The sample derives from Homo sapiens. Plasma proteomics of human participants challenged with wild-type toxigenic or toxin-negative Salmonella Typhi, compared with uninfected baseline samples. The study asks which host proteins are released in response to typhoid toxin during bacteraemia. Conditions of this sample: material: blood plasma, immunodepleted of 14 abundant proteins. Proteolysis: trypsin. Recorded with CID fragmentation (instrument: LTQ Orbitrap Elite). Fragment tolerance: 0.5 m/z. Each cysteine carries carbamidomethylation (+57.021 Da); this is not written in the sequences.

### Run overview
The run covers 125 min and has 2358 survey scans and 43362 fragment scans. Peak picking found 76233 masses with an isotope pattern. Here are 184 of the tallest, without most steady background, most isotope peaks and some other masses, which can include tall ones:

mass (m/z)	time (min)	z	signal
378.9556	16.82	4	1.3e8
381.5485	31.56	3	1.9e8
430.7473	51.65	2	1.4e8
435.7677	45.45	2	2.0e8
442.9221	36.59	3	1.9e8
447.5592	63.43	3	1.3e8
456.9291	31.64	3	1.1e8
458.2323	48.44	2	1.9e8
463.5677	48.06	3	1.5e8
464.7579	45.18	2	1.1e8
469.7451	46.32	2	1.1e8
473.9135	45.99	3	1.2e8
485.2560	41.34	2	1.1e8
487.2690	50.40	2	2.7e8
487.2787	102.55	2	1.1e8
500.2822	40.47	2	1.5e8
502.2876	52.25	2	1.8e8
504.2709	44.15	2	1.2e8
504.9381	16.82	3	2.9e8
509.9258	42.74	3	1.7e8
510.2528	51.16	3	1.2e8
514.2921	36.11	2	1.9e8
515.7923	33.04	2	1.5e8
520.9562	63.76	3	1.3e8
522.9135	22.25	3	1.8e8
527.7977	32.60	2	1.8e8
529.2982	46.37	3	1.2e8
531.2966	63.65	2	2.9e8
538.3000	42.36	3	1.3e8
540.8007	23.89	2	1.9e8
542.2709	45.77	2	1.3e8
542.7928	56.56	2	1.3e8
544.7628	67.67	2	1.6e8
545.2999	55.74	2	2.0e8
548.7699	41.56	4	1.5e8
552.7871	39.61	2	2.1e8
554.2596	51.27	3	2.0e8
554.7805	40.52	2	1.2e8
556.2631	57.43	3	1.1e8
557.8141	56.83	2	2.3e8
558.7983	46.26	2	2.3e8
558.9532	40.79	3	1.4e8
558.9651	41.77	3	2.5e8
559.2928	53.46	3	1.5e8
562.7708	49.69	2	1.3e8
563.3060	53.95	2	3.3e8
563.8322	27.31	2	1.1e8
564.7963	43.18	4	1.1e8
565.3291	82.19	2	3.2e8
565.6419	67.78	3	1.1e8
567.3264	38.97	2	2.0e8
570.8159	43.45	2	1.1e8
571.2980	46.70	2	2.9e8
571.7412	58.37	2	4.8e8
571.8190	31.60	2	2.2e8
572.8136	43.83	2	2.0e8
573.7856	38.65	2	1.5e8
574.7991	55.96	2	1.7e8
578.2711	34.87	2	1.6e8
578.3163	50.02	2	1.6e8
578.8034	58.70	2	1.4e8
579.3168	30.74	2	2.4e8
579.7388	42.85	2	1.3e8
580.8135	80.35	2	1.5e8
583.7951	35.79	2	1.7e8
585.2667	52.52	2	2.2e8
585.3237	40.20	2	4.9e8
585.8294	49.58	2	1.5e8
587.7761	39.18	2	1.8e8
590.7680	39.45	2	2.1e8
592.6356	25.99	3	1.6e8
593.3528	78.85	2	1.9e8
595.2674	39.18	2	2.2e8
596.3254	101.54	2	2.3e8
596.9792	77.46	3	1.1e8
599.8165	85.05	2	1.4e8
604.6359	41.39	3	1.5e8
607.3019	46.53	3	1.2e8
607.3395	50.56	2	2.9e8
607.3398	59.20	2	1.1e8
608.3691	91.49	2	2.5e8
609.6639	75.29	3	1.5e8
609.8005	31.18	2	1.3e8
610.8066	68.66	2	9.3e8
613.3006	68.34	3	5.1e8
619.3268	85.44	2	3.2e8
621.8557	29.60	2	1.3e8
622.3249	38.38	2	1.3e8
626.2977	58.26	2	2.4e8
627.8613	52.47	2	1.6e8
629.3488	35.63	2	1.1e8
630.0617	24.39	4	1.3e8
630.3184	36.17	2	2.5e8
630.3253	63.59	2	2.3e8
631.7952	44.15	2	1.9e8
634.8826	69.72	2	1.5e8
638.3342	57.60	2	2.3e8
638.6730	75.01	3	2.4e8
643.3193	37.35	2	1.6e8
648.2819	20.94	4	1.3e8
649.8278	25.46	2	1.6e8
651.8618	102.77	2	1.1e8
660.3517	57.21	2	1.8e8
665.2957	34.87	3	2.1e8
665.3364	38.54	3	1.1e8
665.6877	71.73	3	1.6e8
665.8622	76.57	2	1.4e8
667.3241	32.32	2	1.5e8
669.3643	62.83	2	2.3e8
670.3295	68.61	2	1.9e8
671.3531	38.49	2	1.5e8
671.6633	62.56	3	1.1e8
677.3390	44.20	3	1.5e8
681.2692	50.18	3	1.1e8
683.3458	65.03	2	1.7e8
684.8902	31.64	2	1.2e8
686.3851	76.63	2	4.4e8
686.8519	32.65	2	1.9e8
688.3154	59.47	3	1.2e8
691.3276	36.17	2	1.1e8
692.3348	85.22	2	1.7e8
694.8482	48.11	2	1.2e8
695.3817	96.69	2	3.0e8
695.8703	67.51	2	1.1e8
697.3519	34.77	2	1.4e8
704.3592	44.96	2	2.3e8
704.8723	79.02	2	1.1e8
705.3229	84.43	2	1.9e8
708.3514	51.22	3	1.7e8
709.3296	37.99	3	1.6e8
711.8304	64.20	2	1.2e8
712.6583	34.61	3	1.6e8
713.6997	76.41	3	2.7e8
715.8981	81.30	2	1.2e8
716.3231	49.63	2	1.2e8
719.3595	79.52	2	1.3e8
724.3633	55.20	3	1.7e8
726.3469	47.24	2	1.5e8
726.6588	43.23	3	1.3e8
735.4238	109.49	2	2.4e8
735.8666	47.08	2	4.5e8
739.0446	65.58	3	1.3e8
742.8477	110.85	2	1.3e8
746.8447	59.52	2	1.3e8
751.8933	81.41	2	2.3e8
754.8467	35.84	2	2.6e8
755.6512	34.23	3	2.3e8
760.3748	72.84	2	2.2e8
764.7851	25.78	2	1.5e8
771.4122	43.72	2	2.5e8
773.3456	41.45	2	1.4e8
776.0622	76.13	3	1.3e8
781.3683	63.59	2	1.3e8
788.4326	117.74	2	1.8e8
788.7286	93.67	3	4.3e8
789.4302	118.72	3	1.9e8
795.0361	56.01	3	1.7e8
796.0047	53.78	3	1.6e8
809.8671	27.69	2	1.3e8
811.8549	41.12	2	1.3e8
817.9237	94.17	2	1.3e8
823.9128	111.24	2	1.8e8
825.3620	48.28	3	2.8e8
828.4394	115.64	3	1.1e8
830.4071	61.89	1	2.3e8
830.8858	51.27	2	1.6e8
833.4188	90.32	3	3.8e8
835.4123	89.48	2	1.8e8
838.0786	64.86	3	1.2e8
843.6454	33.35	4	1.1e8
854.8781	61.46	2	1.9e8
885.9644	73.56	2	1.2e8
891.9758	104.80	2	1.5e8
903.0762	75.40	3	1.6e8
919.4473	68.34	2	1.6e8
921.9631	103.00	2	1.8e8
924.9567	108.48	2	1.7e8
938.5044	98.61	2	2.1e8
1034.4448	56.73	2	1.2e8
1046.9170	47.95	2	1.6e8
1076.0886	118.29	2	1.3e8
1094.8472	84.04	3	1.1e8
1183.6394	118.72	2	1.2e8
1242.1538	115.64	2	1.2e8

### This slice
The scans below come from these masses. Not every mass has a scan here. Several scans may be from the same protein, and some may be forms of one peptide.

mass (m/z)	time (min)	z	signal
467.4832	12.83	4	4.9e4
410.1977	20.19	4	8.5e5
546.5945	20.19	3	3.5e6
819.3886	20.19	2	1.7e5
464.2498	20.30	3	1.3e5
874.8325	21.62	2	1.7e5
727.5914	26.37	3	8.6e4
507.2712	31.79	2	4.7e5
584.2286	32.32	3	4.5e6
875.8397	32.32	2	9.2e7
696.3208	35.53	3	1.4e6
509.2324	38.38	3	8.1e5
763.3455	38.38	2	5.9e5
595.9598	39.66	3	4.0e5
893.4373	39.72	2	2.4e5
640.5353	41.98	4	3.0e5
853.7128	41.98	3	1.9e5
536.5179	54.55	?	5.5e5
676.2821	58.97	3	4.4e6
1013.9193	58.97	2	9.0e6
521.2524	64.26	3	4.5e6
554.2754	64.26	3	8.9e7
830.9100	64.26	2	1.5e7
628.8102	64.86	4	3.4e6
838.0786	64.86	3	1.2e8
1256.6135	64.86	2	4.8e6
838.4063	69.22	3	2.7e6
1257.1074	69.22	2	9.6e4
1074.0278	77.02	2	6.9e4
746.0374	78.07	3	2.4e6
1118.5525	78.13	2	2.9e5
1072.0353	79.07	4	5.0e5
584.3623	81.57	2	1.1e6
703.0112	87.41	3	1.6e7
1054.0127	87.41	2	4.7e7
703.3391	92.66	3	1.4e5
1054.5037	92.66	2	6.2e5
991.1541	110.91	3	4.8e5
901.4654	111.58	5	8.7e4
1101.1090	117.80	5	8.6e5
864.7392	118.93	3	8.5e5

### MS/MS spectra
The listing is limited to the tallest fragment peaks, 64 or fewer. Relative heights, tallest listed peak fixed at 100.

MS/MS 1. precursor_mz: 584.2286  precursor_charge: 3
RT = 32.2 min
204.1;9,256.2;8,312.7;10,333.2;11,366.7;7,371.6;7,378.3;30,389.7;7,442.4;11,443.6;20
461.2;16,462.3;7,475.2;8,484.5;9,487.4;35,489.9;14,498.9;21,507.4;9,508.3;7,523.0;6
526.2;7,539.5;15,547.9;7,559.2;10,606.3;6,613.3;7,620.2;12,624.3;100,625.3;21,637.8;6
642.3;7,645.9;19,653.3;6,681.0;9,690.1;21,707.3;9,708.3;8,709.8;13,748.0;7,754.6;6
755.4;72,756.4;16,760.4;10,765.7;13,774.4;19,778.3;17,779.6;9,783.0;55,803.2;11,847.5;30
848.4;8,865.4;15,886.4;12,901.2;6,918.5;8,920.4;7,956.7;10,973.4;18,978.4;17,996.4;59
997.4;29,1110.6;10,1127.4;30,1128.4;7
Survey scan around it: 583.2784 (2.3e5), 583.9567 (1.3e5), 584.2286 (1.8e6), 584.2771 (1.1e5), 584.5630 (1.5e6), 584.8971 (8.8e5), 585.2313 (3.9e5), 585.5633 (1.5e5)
Annotation:
* 204.1 = y2
* 312.7 = y5(2+)
* 333.2 = y3
* 378.3 = y6(2+)
* 389.7 = b8(2+)
* 461.2 = y4
* 487.4 = y8(2+)
* 489.9 = b10-H2O(2+)
* 498.9 = b10(2+)
* 523.0 = y9(2+)
* 606.3 = y5-H2O
* 620.2 = b6
* 624.3 = y5
* 625.3 = y5 isotope
* 645.9 = b12(2+)
* 690.1 = y12(2+)
* 707.3 = b7
* 709.8 = b13(2+)
* 754.6 = y13(2+)
* 755.4 = y6
* 756.4 = y6 isotope
* 778.3 = b8
* 783.0 = y14(2+)
* 865.4 = b9
* 886.4 = y7
* 973.4 = y8
* 978.4 = b10-H2O
* 996.4 = b10
* 997.4 = b10 isotope
* 1127.4 = b11
* 1128.4 = b11 isotope
Proposed peptide: ADGESCSASMMYQEGK
How sure: 99%
Protein: Antithrombin-III (SERPINC1, P01008)

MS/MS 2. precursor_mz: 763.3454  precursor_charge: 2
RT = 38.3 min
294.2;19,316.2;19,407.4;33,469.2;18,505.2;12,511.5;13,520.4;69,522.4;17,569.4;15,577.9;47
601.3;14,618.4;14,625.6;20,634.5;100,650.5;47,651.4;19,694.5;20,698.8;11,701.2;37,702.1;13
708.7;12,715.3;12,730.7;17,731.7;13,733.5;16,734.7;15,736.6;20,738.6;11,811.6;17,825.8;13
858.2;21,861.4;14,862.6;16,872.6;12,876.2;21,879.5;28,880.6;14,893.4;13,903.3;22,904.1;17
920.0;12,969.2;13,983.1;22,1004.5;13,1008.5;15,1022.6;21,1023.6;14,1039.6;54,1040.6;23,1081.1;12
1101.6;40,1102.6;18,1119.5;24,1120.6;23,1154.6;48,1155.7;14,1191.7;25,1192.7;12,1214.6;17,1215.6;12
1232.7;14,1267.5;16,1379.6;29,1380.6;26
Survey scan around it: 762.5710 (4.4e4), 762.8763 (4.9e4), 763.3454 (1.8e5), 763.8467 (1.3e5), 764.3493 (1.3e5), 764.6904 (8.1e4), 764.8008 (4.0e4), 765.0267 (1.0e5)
Annotation:
* 294.2 = y2
* 407.4 = y3
* 469.2 = b4-H2O
* 520.4 = y8(2+)
* 522.4 = y4
* 577.9 = y9(2+)
* 634.5 = y10(2+)
* 650.5 = y5
* 651.4 = y5 isotope
* 862.6 = y7-NH3
* 876.2 = b7
* 879.5 = y7
* 880.6 = y7 isotope
* 1004.5 = b8
* 1022.6 = y8-NH3
* 1023.6 = y8-NH3 isotope
* 1039.6 = y8
* 1040.6 = y8 isotope
* 1101.6 = b9-H2O
* 1102.6 = b9-H2O isotope
* 1119.5 = b9
* 1154.6 = y9
* 1155.7 = y9 isotope
* 1214.6 = b10-H2O
* 1215.6 = b10-H2O isotope
* 1232.7 = b10
* 1267.5 = y10
* 1379.6 = b11
* 1380.6 = b11 isotope
Proposed peptide: EEIDCNDKDLFK
How sure: 99%
Protein: Kininogen-1 (KNG1, P01042)

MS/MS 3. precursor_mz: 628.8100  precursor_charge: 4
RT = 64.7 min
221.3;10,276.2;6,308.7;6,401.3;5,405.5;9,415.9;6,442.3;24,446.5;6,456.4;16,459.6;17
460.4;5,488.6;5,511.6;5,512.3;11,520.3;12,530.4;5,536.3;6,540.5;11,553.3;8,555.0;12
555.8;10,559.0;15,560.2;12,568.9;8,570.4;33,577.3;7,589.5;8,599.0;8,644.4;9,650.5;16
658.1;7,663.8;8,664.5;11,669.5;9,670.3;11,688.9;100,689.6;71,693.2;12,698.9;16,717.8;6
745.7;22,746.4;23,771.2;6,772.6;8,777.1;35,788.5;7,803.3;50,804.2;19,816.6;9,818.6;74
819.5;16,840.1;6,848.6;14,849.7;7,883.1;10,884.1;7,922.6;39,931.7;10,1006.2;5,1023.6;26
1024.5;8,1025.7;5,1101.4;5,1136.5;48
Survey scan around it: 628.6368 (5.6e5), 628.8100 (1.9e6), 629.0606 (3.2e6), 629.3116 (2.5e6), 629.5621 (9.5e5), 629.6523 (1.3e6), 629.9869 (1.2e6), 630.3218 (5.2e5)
Annotation:
* 401.3 = b4-H2O
* 405.5 = y11(3+)
* 442.3 = y4
* 459.6 = y12(3+)
* 530.4 = y9(2+)
* 553.3 = y5-NH3
* 559.0 = y10(2+)
* 570.4 = y5
* 650.5 = b11(2+)
* 669.5 = y6
* 688.9 = y12(2+)
* 698.9 = b12(2+) or y18(3+)
* 745.7 = y13(2+)
* 777.1 = y20(3+)
* 803.3 = y14(2+)
* 816.6 = y7
* 840.1 = b15-H2O(2+)
* 883.1 = y15(2+)
* 922.6 = b16(2+)
* 931.7 = y8 or y16-NH3(2+)
* 1023.6 = b9
* 1024.5 = b9 isotope
* 1136.5 = b10
Proposed peptide: IASFSQNCDIYPGKDFVQPPTK
How sure: 99%
Protein: Kininogen-1 (KNG1, P01042)

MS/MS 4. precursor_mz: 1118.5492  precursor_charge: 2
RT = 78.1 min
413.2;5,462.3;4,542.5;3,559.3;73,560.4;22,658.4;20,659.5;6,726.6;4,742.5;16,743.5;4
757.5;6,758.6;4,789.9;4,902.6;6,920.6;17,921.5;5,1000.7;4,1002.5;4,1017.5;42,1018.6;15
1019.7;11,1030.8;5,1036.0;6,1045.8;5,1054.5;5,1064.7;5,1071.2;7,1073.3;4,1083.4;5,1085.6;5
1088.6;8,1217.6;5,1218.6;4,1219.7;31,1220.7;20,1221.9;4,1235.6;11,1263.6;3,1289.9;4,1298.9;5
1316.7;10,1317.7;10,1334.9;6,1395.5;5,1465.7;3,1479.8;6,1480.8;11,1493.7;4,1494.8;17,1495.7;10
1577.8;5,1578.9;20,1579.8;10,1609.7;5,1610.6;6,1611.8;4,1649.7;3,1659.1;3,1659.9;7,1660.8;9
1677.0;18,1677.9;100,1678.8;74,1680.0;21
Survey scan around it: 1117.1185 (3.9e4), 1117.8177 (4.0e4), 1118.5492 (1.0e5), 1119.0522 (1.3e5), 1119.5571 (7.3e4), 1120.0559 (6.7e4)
Annotation:
* 462.3 = y3
* 559.3 = y4
* 560.4 = y4 isotope
* 658.4 = y5
* 659.5 = y5 isotope
* 742.5 = b7
* 743.5 = b7 isotope
* 757.5 = y6
* 920.6 = y7
* 921.5 = y7 isotope
* 1002.5 = y8-NH3
* 1017.5 = b9
* 1018.6 = b9 isotope
* 1054.5 = y18(2+)
* 1088.6 = b10
* 1217.6 = b11
* 1218.6 = b11 isotope
* 1219.7 = y10
* 1220.7 = y10 isotope
* 1316.7 = b12
* 1479.8 = b13
* 1494.8 = y12
* 1495.7 = y12 isotope
* 1578.9 = b14
* 1579.8 = b14 isotope
* 1609.7 = y13
* 1659.9 = b15-H2O
* 1660.8 = b15-NH3
* 1677.9 = b15
* 1678.8 = b15 isotope
Proposed peptide: KLGQSLDCN[+0.9840]AEVYVVPWEK
How sure: 99%
Protein: Kininogen-1 (KNG1, P01042)

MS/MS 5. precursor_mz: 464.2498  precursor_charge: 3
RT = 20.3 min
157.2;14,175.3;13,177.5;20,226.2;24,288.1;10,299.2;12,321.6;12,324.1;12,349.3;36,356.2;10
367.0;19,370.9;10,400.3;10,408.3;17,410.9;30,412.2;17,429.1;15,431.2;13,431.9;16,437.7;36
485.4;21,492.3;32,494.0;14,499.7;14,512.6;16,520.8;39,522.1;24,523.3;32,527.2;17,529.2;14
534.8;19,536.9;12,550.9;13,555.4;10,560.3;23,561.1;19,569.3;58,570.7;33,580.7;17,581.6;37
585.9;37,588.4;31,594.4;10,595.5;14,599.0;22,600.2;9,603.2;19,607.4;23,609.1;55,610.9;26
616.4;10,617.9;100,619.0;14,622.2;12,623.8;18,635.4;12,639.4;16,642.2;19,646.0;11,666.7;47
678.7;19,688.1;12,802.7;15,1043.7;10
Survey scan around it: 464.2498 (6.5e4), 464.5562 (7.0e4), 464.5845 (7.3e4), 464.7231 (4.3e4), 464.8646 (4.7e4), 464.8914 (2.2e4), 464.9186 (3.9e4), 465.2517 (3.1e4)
Annotation:
* 175.3 = y3(2+) or y1
* 226.2 = a2
* 321.6 = b6(2+)
* 349.3 = y3
* 408.3 = b4
* 492.3 = y8(2+)
* 520.8 = y9(2+)
* 522.1 = b9(2+)
* 555.4 = b5
* 569.3 = y10(2+)
* 609.1 = b11(2+)
* 617.9 = y11(2+)
* 635.4 = y5-NH3
* 642.2 = b6
Proposed peptide: RPPGFSPFRSSR
How sure: 99%
Protein: Kininogen-1 (KNG1, P01042)

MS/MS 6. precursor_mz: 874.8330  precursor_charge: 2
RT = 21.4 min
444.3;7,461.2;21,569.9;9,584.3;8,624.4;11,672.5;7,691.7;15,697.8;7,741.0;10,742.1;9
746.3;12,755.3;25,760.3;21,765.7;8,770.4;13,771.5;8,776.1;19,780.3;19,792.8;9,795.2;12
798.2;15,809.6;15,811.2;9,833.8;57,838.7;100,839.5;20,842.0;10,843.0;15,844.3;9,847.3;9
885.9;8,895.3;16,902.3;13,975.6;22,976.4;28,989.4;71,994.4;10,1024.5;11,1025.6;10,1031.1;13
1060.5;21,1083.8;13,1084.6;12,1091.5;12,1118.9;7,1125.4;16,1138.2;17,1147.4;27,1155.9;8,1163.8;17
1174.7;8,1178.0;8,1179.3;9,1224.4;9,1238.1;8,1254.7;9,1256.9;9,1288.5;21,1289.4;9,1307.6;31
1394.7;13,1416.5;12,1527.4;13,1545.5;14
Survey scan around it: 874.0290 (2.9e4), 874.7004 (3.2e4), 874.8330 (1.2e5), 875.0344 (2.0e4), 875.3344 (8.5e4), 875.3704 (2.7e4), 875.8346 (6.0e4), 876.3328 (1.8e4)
Compared with scan 1, the neutral mass is about 2.01 Da lighter. Recurring here: that scan's y4, y5 and y6.
Annotation:
* 444.3 = y4-NH3
* 461.2 = y4
* 584.3 = b6-H2O
* 624.4 = y5
* 697.8 = y12(2+)
* 755.3 = y6
* 760.3 = b8
* 847.3 = b9
* 902.3 = y7
* 976.4 = b10-H2O
* 989.4 = y8
* 994.4 = b10
* 1060.5 = y9
* 1125.4 = b11
* 1147.4 = y10
* 1288.5 = b12
* 1289.4 = b12 isotope
* 1307.6 = y11
* 1394.7 = y12
* 1416.5 = b13
* 1545.5 = b14
Proposed peptide: AD[-18.0106]GESCSASM[+15.9949]MYQEGK
How sure: 65%
Next best: ADGE[-18.0106]SCSASM[+15.9949]MYQEGK - 20%
Positional isomers that this scan does not fully resolve.
Protein: Antithrombin-III (SERPINC1, P01008)

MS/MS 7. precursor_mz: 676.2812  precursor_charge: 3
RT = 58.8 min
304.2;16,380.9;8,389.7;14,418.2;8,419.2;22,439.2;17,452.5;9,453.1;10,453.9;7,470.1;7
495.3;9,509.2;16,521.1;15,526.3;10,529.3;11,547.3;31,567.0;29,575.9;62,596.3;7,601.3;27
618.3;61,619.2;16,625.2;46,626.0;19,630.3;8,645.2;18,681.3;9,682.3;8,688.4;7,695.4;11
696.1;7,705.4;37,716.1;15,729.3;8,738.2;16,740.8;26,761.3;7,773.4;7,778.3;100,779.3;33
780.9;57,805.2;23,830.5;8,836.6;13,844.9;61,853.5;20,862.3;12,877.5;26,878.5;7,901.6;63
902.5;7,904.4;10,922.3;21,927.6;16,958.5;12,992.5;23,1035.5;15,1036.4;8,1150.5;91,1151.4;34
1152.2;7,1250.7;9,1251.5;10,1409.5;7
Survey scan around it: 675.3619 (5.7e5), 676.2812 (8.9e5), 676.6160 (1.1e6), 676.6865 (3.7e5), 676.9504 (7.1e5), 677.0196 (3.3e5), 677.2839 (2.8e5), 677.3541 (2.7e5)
Annotation:
* 304.2 = y2
* 389.7 = y6(2+)
* 418.2 = b7(2+)
* 419.2 = y3
* 439.2 = y7(2+)
* 509.2 = b9-H2O(2+)
* 521.1 = b4
* 529.3 = y4-H2O
* 547.3 = y4
* 567.0 = b10-H2O(2+)
* 575.9 = b10(2+)
* 601.3 = y5-NH3
* 618.3 = y5
* 619.2 = y5 isotope
* 625.2 = b11(2+)
* 645.2 = y11(2+)
* 681.3 = b5
* 705.4 = b12(2+)
* 738.2 = b6
* 740.8 = b13(2+)
* 761.3 = y6-NH3
* 778.3 = y6
* 779.3 = y6 isotope
* 805.2 = b14(2+)
* 853.5 = b15-H2O(2+)
* 862.3 = b15(2+)
* 877.5 = y7
* 878.5 = y7 isotope
* 904.4 = b8-H2O
* 922.3 = b8
* 992.5 = y8
* 1035.5 = b9
* 1036.4 = b9 isotope
* 1150.5 = b10
* 1151.4 = b10 isotope
* 1409.5 = b12
Proposed peptide: MPYECGPSLDVCAQDER
How sure: 99%
Protein: Complement component C7 (C7, P10643)

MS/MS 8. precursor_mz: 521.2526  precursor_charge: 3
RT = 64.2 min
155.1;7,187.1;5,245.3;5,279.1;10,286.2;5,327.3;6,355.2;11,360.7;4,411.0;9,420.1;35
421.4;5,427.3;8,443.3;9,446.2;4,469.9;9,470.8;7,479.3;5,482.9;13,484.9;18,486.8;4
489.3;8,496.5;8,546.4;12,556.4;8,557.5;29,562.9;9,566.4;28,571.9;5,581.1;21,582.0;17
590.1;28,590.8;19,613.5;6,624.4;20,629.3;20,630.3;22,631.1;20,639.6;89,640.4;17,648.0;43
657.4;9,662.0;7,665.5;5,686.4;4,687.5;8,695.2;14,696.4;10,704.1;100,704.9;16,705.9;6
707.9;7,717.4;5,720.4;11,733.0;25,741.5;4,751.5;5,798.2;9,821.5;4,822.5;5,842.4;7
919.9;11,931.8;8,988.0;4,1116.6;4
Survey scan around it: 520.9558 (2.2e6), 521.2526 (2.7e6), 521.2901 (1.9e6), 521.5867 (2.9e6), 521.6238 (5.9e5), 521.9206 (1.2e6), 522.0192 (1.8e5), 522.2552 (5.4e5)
Annotation:
* 155.1 = b2
* 360.7 = y6(2+)
* 420.1 = y4
* 484.9 = y8(2+)
* 557.5 = y5 or y9-H2O(2+)
* 562.9 = b9-H2O(2+)
* 566.4 = y9(2+) or a5
* 571.9 = b9(2+)
* 648.0 = y10(2+)
* 704.1 = y11(2+)
* 720.4 = y6
* 733.0 = y12(2+)
* 741.5 = b6
* 821.5 = y7
* 842.4 = b7
Proposed peptide: PGLYYFTYHASSR
How sure: 99%
Protein: Complement C1q subcomponent subunit B (C1QB, P02746)

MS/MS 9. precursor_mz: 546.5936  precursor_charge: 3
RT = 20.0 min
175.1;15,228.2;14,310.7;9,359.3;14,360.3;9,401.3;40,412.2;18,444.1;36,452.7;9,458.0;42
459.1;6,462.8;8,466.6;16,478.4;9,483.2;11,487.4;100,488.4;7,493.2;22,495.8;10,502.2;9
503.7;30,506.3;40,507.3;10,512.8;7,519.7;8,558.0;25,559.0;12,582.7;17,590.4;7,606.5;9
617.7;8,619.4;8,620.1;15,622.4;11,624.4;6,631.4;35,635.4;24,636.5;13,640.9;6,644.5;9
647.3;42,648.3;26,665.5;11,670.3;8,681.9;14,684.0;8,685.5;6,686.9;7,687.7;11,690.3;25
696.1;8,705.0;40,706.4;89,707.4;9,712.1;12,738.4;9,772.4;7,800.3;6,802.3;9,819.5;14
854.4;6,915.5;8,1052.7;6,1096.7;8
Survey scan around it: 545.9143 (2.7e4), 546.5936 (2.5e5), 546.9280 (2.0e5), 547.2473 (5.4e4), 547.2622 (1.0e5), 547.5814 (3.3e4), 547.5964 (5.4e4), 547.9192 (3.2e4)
Annotation:
* 175.1 = y1
* 359.3 = y3
* 401.3 = b8-H2O(2+) or y7-H2O(2+)
* 458.0 = b9-H2O(2+)
* 466.6 = b9(2+)
* 478.4 = y9-H2O(2+)
* 487.4 = y9(2+)
* 502.2 = b10(2+)
* 503.7 = y14(3+)
* 506.3 = y4
* 507.3 = y4 isotope
* 558.0 = b11-H2O(2+)
* 624.4 = y11(2+)
* 631.4 = b12-H2O(2+)
* 635.4 = y5
* 647.3 = b6-H2O
* 706.4 = y6
* 707.4 = y6 isotope
* 819.5 = y7 or b8
Proposed peptide: ESSSHHPGIAEFPSR
How sure: 99%
Protein: Fibrinogen alpha chain (FGA, P02671)

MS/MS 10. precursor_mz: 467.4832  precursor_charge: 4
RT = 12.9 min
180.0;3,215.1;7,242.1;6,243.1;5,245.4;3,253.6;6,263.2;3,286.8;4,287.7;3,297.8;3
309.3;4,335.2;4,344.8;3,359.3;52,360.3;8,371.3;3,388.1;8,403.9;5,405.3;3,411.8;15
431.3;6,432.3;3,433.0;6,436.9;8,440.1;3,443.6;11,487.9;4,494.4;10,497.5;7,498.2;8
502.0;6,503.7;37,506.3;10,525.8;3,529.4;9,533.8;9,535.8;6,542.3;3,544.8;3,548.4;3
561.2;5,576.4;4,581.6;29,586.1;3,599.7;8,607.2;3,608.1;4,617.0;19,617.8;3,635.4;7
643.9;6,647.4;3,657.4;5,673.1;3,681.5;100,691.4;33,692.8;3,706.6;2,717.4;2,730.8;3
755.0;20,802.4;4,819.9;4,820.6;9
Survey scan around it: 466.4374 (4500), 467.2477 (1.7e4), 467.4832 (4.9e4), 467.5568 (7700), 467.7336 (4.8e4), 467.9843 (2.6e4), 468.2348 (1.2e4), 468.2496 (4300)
Compared with scan 9, this peptide measures about 229.14 Da heavier. The peaks in common include that scan's y4, y5 and y6. Shifted by that mass, divided by the ion's charge: that scan's b9(2+) to 581.6 (b11(2+) here), b10(2+) to 617.0 (b12(2+) here).
Annotation:
* 359.3 = y3 or b3
* 388.1 = b11(3+)
* 411.8 = b12(3+)
* 503.7 = y14(3+) or b14(3+)
* 506.3 = y4
* 581.6 = b11(2+)
* 617.0 = b12(2+)
* 635.4 = y5
* 681.5 = b13(2+)
* 706.6 = y6
* 755.0 = y14(2+) or b14(2+)
Proposed peptide: TKESSSHHPGIAEFPSR
How sure: 99%
Protein: Fibrinogen alpha chain (FGA, P02671)

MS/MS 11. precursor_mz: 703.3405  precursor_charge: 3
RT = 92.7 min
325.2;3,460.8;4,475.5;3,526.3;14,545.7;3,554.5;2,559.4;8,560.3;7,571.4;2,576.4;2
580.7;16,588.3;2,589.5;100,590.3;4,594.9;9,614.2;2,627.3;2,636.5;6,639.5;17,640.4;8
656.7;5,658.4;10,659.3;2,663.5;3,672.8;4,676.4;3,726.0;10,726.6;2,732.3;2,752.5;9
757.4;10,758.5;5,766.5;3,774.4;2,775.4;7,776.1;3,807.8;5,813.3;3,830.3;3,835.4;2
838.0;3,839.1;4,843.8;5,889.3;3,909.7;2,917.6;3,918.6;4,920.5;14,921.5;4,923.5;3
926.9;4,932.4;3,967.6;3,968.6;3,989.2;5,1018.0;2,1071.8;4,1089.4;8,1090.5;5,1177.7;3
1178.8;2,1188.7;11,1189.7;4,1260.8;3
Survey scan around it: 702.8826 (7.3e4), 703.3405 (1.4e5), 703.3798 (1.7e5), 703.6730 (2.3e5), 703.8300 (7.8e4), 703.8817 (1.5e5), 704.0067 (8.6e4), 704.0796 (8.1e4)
Relative to scan 4, the neutral mass is about 128.08 Da lighter. Recurring here: that scan's y4, y5, y6 and y7. Shifted by that mass: scan 4's b7 to 614.2 (b6 here), b9 to 889.3 (b8 here), b11 to 1089.4 (b10 here), b12 to 1188.7 (b11 here).
Annotation:
* 559.4 = y4
* 594.9 = b11(2+)
* 614.2 = b6
* 658.4 = y5
* 659.3 = y5 isotope
* 676.4 = b12(2+)
* 726.0 = b13(2+)
* 757.4 = y6
* 758.5 = y6 isotope
* 774.4 = b7
* 889.3 = b8
* 920.5 = y7
* 921.5 = y7 isotope
* 1089.4 = b10
* 1090.5 = b10 isotope
* 1188.7 = b11
* 1189.7 = b11 isotope
Proposed peptide: LGQSLDCN[+0.9840]AEVYVVPWEK
How sure: 90%
Protein: Kininogen-1 (KNG1, P01042)

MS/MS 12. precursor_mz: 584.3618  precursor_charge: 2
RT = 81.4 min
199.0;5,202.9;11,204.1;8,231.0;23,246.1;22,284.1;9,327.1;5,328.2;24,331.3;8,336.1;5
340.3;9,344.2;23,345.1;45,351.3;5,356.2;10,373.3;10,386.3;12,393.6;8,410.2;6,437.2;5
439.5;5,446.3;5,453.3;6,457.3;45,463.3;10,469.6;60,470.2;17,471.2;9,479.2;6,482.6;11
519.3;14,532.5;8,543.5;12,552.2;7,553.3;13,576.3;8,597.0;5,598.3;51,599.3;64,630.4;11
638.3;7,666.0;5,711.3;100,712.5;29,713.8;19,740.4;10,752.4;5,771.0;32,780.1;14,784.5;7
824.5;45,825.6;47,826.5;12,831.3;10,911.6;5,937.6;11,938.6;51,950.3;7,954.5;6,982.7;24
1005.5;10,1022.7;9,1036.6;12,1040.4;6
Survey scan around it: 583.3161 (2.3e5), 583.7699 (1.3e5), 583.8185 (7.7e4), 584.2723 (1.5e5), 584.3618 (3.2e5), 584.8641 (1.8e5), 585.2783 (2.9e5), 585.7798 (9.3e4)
Annotation:
* 231.0 = b2
* 344.2 = b3
* 356.2 = y6(2+) or y3-NH3
* 373.3 = y3
* 457.3 = b4
* 469.6 = y8(2+)
* 519.3 = y9(2+)
* 598.3 = y5
* 711.3 = y6
* 712.5 = y6 isotope
* 824.5 = y7
* 937.6 = y8
* 1036.6 = y9
Proposed peptide: MVLILPKPEK
How sure: 99%
Protein: Antithrombin-III (SERPINC1, P01008)

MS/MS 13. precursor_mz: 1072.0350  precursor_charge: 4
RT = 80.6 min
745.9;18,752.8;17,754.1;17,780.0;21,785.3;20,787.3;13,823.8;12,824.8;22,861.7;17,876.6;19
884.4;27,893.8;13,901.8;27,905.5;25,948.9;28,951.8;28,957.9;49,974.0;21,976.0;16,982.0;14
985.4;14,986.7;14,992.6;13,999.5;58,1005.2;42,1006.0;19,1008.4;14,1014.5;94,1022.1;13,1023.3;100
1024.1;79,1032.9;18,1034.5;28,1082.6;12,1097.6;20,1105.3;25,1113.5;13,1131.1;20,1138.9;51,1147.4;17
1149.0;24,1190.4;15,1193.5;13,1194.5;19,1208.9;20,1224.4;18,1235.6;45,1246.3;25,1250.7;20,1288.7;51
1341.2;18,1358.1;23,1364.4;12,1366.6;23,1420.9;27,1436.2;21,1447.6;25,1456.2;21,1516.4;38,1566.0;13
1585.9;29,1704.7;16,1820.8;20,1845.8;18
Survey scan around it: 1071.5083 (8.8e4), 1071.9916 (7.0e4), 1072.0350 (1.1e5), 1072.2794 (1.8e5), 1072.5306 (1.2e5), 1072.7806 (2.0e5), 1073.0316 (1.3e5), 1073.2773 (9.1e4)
Annotation: no ion series assigned
Proposed peptide: none found

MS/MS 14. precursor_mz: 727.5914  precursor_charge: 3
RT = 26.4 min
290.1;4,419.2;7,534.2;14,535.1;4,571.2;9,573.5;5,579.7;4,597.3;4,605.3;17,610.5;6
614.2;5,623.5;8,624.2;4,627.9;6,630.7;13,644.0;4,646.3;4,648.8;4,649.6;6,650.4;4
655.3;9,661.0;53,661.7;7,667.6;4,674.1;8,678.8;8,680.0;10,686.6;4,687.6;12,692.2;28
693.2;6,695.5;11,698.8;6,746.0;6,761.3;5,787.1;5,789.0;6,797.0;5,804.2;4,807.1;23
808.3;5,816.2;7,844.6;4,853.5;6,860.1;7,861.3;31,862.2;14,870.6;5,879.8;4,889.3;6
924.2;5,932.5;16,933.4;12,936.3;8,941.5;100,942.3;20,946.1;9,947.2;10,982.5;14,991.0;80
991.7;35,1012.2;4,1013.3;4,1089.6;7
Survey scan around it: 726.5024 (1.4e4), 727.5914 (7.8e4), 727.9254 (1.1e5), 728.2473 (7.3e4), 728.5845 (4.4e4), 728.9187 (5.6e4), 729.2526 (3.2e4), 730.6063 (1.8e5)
Annotation:
* 290.1 = y2
* 419.2 = y3
* 534.2 = y4
* 535.1 = y4 isotope
* 605.3 = y5
* 674.1 = y6-H2O
* 678.8 = b12-H2O(2+)
* 687.6 = b12(2+)
* 692.2 = y6
* 693.2 = y6 isotope
* 804.2 = y14(2+)
* 807.1 = y7
* 808.3 = y7 isotope
* 861.3 = y15(2+)
* 936.3 = y8
* 941.5 = y16(2+)
* 946.1 = b17(2+)
* 991.0 = y17(2+)
Proposed peptide: SLVCNGDSDCDEDSADEDR + a sodium ion in place of a proton (+21.982 Da) (site open)
How sure: 90%
Protein: Complement component C7 (C7, P10643)

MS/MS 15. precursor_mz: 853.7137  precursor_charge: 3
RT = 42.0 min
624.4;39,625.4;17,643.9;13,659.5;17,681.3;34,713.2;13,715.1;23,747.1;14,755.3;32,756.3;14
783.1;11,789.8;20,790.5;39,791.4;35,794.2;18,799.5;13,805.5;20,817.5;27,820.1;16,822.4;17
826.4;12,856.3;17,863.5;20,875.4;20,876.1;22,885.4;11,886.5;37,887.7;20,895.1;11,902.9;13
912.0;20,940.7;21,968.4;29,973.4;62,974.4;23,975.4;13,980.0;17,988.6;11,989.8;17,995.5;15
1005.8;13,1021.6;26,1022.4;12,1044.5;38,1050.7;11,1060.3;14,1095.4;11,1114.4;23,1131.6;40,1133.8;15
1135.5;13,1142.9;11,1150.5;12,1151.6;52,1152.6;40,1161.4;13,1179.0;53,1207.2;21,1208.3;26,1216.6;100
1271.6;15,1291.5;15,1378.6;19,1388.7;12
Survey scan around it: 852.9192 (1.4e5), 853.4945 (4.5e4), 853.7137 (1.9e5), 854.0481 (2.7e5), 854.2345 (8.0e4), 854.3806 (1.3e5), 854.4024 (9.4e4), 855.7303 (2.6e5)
Against scan 1, this peptide measures about 808.46 Da heavier. Shared peaks include scan 1's y5, y6, y7, y8 and y14(2+). Moved by the same mass, divided by the ion's charge: scan 1's b8(2+) to 794.2 (b14(2+) here), b10(2+) to 902.9 (b16(2+) here).
Annotation:
* 624.4 = y5
* 625.4 = y5 isotope
* 715.1 = b12(2+)
* 755.3 = y6
* 756.3 = y6 isotope
* 783.1 = y14(2+)
* 794.2 = b14(2+)
* 863.5 = b7-NH3
* 876.1 = y16(2+)
* 886.5 = y7
* 902.9 = b16(2+)
* 973.4 = y8
* 974.4 = y8 isotope
* 1021.6 = y18(2+)
* 1044.5 = y9
* 1131.6 = y10
* 1151.6 = y20(2+)
* 1207.2 = b21(2+) or y21-H2O(2+)
* 1291.5 = y11
* 1378.6 = y12
Proposed peptide: KELFYKADGESCSASMMYQEGK
How sure: 99%
Protein: Antithrombin-III (SERPINC1, P01008)

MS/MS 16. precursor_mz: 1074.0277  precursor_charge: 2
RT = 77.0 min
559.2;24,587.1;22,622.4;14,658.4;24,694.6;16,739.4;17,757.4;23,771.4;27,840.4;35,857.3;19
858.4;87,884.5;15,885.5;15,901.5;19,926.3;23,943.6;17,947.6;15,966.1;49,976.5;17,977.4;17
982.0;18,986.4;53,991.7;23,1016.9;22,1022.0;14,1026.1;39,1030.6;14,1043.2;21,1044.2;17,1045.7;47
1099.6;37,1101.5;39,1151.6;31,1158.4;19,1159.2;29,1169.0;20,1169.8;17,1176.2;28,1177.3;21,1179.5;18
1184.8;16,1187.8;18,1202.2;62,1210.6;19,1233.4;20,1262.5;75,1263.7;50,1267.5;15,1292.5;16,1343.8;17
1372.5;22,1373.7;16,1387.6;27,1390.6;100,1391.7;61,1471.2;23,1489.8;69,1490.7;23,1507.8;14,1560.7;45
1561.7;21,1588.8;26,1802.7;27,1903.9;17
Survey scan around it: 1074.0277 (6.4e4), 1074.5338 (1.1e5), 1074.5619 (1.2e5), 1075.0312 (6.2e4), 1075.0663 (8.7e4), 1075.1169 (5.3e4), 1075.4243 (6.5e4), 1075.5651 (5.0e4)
Annotation:
* 559.2 = a5
* 587.1 = b5
* 658.4 = b6
* 739.4 = b7-H2O
* 757.4 = b7
* 771.4 = y6
* 857.3 = a8
* 885.5 = b8
* 966.1 = y16(2+)
* 986.4 = y8
* 1030.6 = b9-H2O
* 1099.6 = y9
* 1262.5 = y10
* 1263.7 = y10 isotope
* 1390.6 = y11
* 1391.7 = y11 isotope
* 1489.8 = y12
* 1490.7 = y12 isotope
* 1560.7 = y13
* 1561.7 = y13 isotope
* 1802.7 = y15
* 1903.9 = b16
Proposed peptide: TDKELAVQYLNTFYGCPK
How sure: 99%
Protein: 72 kDa type IV collagenase (MMP2, P08253)

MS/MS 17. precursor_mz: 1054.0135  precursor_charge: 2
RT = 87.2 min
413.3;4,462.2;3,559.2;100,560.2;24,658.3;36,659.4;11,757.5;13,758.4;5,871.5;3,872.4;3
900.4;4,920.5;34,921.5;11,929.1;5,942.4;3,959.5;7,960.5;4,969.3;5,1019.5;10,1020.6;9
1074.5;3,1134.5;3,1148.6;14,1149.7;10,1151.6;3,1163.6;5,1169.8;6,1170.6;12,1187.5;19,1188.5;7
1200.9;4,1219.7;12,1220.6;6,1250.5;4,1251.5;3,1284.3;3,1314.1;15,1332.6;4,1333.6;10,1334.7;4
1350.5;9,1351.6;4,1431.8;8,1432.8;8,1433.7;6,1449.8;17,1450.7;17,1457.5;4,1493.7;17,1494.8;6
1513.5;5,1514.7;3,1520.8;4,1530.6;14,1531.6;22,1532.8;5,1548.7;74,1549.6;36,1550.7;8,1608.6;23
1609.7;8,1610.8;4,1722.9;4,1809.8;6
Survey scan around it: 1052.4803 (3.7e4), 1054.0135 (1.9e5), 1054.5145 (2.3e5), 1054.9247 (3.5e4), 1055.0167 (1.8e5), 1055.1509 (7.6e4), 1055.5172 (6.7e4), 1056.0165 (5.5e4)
Compared with scan 11, this peptide measures about 0.99 Da lighter. The peaks in common include that scan's y4, y5, y6 and y7.
Annotation:
* 462.2 = y3
* 559.2 = y4
* 560.2 = y4 isotope
* 658.3 = y5
* 659.4 = y5 isotope
* 757.5 = y6
* 758.4 = y6 isotope
* 871.5 = b8-NH3
* 920.5 = y7
* 921.5 = y7 isotope
* 942.4 = b9-NH3
* 959.5 = b9
* 960.5 = b9 isotope
* 1019.5 = y8
* 1148.6 = y9
* 1149.7 = y9 isotope
* 1170.6 = b11-NH3
* 1187.5 = b11
* 1188.5 = b11 isotope
* 1219.7 = y10
* 1220.6 = y10 isotope
* 1332.6 = b12-H2O
* 1333.6 = y11
* 1334.7 = y11 isotope
* 1350.5 = b12
* 1351.6 = b12 isotope
* 1431.8 = b13-H2O
* 1432.8 = b13-H2O isotope
* 1449.8 = b13
* 1450.7 = b13 isotope
* 1493.7 = y12
* 1494.8 = y12 isotope
* 1520.8 = a14
* 1530.6 = b14-H2O
* 1531.6 = b14-NH3
* 1532.8 = b14-NH3 isotope
* 1548.7 = b14
* 1549.6 = b14 isotope
* 1608.6 = y13
* 1609.7 = y13 isotope
Proposed peptide: LGQSLDCNAEVYVVPWEK
How sure: 99%
Protein: Kininogen-1 (KNG1, P01042)

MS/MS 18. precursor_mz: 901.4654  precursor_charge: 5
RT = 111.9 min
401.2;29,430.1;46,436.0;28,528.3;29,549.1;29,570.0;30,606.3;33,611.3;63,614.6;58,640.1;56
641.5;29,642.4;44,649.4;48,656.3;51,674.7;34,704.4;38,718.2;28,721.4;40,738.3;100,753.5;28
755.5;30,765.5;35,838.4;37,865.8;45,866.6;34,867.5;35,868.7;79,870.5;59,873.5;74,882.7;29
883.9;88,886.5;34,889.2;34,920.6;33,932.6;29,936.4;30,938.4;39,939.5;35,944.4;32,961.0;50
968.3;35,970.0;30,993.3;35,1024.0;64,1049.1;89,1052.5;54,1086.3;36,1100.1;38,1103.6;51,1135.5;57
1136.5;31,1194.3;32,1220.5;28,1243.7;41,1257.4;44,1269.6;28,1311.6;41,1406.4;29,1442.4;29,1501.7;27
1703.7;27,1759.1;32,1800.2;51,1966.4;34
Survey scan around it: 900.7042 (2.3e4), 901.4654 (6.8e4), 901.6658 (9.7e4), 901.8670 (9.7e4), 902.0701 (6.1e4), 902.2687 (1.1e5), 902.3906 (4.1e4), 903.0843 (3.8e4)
Annotation: no ion series assigned
Proposed peptide: no reliable match

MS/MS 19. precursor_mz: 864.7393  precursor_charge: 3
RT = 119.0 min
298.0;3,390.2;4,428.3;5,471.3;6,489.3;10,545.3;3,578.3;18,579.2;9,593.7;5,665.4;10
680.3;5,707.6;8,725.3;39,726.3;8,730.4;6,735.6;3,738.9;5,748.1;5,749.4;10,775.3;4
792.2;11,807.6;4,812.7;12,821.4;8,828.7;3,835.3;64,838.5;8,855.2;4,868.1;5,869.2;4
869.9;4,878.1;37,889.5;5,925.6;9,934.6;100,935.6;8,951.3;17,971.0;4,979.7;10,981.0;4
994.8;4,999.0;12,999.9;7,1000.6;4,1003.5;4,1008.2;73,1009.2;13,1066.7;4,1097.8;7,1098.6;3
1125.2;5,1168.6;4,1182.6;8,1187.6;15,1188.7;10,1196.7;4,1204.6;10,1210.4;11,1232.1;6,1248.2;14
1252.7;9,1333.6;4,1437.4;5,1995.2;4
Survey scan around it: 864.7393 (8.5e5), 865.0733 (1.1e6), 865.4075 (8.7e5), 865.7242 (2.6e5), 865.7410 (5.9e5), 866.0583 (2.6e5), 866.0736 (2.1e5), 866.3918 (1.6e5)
Annotation:
* 298.0 = b3-NH3
* 428.3 = b4
* 578.3 = y5
* 579.2 = y5 isotope
* 725.3 = y6
* 726.3 = y6 isotope
* 738.9 = b15-H2O(2+)
* 748.1 = b15(2+)
* 812.7 = b16-H2O(2+)
* 821.4 = b16(2+)
* 838.5 = y7
* 878.1 = b17(2+)
* 889.5 = b9
* 925.6 = b18-H2O(2+)
* 934.6 = b18(2+)
* 951.3 = y8
* 999.0 = b19-H2O(2+)
* 1003.5 = b10
* 1008.2 = b19(2+)
* 1098.6 = y9
* 1187.6 = b22(2+)
* 1333.6 = b13-NH3
Proposed peptide: NSLLGM[+15.9949]EGANSIFSGFLLFPDM[+15.9949]EA
How sure: 90%
Protein: Complement C1q subcomponent subunit B (C1QB, P02746)

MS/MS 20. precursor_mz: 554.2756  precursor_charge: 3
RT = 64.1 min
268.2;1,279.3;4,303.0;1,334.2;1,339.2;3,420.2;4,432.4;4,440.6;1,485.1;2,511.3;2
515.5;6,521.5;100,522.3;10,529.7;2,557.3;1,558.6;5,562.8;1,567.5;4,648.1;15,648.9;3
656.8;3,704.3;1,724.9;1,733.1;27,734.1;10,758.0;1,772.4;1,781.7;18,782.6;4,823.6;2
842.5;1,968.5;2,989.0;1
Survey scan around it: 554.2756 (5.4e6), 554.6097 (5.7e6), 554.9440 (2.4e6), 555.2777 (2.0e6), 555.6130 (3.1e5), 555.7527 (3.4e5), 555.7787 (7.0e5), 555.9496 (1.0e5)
Annotation:
* 279.3 = y5(2+)
* 339.2 = a4
* 420.2 = y4
* 432.4 = y10(3+)
* 521.5 = y13(3+)
* 648.1 = y10(2+) or b11-H2O(2+)
* 656.8 = b11(2+)
* 733.1 = y12(2+)
* 781.7 = y13(2+)
* 968.5 = y8
Proposed peptide: VPGLYYFTYHASSR
How sure: 99%
Protein: Complement C1q subcomponent subunit B (C1QB, P02746)

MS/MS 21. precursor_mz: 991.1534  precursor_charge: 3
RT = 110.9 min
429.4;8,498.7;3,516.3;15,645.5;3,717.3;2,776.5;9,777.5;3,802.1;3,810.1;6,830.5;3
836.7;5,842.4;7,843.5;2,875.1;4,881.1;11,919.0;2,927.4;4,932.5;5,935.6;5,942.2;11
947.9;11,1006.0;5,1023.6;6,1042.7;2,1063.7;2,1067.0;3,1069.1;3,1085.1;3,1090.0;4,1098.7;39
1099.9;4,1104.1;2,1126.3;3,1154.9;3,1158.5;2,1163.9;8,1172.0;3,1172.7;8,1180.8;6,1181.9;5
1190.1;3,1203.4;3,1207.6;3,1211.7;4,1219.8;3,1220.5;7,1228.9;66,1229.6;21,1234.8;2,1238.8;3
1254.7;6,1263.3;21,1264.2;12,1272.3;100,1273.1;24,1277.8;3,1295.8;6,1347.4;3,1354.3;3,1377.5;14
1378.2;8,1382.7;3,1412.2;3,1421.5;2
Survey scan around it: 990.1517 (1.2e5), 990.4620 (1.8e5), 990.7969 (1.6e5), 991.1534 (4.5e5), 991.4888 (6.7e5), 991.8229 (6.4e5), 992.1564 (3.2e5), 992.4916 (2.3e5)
Annotation:
* 429.4 = y4
* 516.3 = y5
* 776.5 = y7
* 777.5 = y7 isotope
* 842.4 = b7-NH3
* 843.5 = b7-NH3 isotope
* 881.1 = b23(3+)
* 947.9 = b25(3+)
* 1098.7 = b19(2+)
* 1180.8 = b10
* 1181.9 = b10 isotope
* 1228.9 = b21(2+)
* 1263.3 = b22-H2O(2+)
* 1272.3 = b22(2+)
* 1277.8 = b11-H2O
* 1295.8 = b11
* 1377.5 = y24(2+) or b24(2+)
* 1382.7 = b12
Proposed peptide: FATTFYQHLADSKNDNDNIFLSPLSI
How sure: 90%
Protein: Antithrombin-III (SERPINC1, P01008)

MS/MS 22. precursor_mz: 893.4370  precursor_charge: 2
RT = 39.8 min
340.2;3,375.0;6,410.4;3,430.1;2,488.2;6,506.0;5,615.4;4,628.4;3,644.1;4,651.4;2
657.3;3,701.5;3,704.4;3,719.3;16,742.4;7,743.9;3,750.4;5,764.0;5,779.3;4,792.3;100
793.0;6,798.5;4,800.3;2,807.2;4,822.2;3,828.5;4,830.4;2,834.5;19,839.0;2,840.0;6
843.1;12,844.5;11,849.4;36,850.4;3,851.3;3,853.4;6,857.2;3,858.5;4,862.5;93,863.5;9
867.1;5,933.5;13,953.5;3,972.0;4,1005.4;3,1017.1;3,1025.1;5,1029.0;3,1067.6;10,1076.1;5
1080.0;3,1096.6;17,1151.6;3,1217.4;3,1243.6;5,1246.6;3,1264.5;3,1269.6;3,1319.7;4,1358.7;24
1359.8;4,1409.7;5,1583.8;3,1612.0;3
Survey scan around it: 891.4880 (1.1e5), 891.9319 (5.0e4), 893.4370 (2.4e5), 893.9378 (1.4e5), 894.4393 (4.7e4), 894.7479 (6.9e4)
Annotation:
* 410.4 = b4-H2O
* 701.5 = y6-H2O
* 719.3 = y6
* 743.9 = y12(2+)
* 792.3 = y13(2+)
* 834.5 = y7
* 843.1 = y14(2+)
* 853.4 = b7
* 933.5 = y8
* 1067.6 = b9
* 1096.6 = y9
* 1243.6 = y10
* 1358.7 = y11
* 1359.8 = y11 isotope
Proposed peptide: TTPKDFYVDENTTVR
How sure: 99%
Protein: Kallistatin (SERPINA4, P29622)

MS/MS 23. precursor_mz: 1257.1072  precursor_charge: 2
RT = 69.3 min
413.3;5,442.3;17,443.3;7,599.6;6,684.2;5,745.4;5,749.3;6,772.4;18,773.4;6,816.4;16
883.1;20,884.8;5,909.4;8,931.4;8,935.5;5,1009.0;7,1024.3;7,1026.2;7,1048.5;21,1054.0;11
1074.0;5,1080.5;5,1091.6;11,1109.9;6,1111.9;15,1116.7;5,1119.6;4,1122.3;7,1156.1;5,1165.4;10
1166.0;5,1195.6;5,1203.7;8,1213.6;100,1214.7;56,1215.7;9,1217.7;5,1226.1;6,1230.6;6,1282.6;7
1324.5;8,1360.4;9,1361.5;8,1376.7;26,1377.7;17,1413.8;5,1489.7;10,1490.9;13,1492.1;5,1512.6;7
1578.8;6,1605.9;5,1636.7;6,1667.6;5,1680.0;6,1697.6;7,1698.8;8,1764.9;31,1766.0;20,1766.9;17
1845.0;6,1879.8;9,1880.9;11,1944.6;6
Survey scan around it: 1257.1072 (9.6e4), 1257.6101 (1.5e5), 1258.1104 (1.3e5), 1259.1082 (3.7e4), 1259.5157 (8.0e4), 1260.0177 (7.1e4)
Relative to scan 3, the neutral mass is about 0.99 Da heavier. Recurring here: that scan's y4, y7, y13(2+) and y15(2+).
Annotation:
* 442.3 = y4
* 745.4 = y13(2+)
* 749.3 = b7
* 816.4 = y7
* 883.1 = y15(2+)
* 909.4 = b8
* 931.4 = y8
* 1024.3 = b9
* 1048.5 = y18(2+)
* 1116.7 = y10
* 1119.6 = b10-H2O
* 1156.1 = y20-H2O(2+)
* 1165.4 = y20(2+)
* 1195.6 = y11-H2O
* 1213.6 = y11
* 1214.7 = y11 isotope
* 1282.6 = b11-H2O
* 1376.7 = y12
* 1377.7 = y12 isotope
* 1489.7 = y13
* 1697.6 = b15
* 1698.8 = b15 isotope
* 1764.9 = y15
* 1766.0 = y15 isotope
* 1879.8 = y16
* 1880.9 = y16 isotope
Proposed peptide: IASFSQN[+0.9840]CDIYPGKDFVQPPTK
How sure: 95%
Protein: Kininogen-1 (KNG1, P01042)

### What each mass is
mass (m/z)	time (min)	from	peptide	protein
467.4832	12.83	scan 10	TKESSSHHPGIAEFPSR	FGA
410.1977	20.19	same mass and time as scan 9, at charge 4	ESSSHHPGIAEFPSR	FGA
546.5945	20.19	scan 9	ESSSHHPGIAEFPSR	FGA
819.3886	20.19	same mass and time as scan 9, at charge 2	ESSSHHPGIAEFPSR	FGA
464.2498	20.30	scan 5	RPPGFSPFRSSR	KNG1
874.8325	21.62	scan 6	AD[-18.0106]GESCSASM[+15.9949]MYQEGK (site uncertain)	SERPINC1
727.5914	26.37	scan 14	SLVCNGDSDCDEDSADEDR with a sodium ion in place of a proton (+21.982 Da); the site is not settled	C7
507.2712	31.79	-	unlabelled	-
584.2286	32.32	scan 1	ADGESCSASMMYQEGK	SERPINC1
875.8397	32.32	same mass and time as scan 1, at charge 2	ADGESCSASMMYQEGK	SERPINC1
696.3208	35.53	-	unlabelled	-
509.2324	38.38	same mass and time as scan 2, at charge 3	EEIDCNDKDLFK	KNG1
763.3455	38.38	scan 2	EEIDCNDKDLFK	KNG1
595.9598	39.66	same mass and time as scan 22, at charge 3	TTPKDFYVDENTTVR	SERPINA4
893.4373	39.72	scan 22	TTPKDFYVDENTTVR	SERPINA4
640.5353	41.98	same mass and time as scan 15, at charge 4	KELFYKADGESCSASMMYQEGK	SERPINC1
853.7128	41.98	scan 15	KELFYKADGESCSASMMYQEGK	SERPINC1
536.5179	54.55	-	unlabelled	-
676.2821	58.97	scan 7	MPYECGPSLDVCAQDER	C7
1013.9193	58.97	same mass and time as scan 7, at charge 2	MPYECGPSLDVCAQDER	C7
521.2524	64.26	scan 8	PGLYYFTYHASSR	C1QB
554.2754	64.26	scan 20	VPGLYYFTYHASSR	C1QB
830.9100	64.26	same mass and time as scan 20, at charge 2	VPGLYYFTYHASSR	C1QB
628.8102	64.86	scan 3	IASFSQNCDIYPGKDFVQPPTK	KNG1
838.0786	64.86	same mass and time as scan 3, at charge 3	IASFSQNCDIYPGKDFVQPPTK	KNG1
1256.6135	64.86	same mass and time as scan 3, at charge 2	IASFSQNCDIYPGKDFVQPPTK	KNG1
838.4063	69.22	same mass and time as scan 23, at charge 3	IASFSQN[+0.9840]CDIYPGKDFVQPPTK	KNG1
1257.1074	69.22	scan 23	IASFSQN[+0.9840]CDIYPGKDFVQPPTK	KNG1
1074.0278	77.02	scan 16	TDKELAVQYLNTFYGCPK	MMP2
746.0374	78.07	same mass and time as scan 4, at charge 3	KLGQSLDCN[+0.9840]AEVYVVPWEK	KNG1
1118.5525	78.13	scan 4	KLGQSLDCN[+0.9840]AEVYVVPWEK	KNG1
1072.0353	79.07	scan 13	unlabelled	-
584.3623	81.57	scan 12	MVLILPKPEK	SERPINC1
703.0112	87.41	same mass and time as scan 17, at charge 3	LGQSLDCNAEVYVVPWEK	KNG1
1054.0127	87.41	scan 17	LGQSLDCNAEVYVVPWEK	KNG1
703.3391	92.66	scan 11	LGQSLDCN[+0.9840]AEVYVVPWEK	KNG1
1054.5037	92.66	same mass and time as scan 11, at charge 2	LGQSLDCN[+0.9840]AEVYVVPWEK	KNG1
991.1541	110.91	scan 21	FATTFYQHLADSKNDNDNIFLSPLSI	SERPINC1
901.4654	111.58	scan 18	unlabelled	-
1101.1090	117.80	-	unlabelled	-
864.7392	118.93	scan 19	NSLLGM[+15.9949]EGANSIFSGFLLFPDM[+15.9949]EA	C1QB

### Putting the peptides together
- Scans 1, 6, 12, 15 and 21: 4 peptides of Antithrombin-III (SERPINC1, P01008). These scans cover residues 90-115, 268-289 and 313-322 of its 464 residues.
- Scans 2, 3, 4, 5, 11, 17 and 23: 5 peptides of Kininogen-1 (KNG1, P01042). These scans cover residues 24-35, 241-262, 344-362 and 381-392 of its 644 residues.
- Scans 7 and 14: 2 peptides of Complement component C7 (C7, P10643). These scans cover residues 100-118 and 717-733 of its 843 residues.
- Scans 8, 19 and 20: 3 peptides of Complement C1q subcomponent subunit B (C1QB, P02746). These scans cover residues 164-177 and 230-253 of its 253 residues.
- Scans 9 and 10: 2 peptides of Fibrinogen alpha chain (FGA, P02671). These scans cover residues 557-573 of its 866 residues.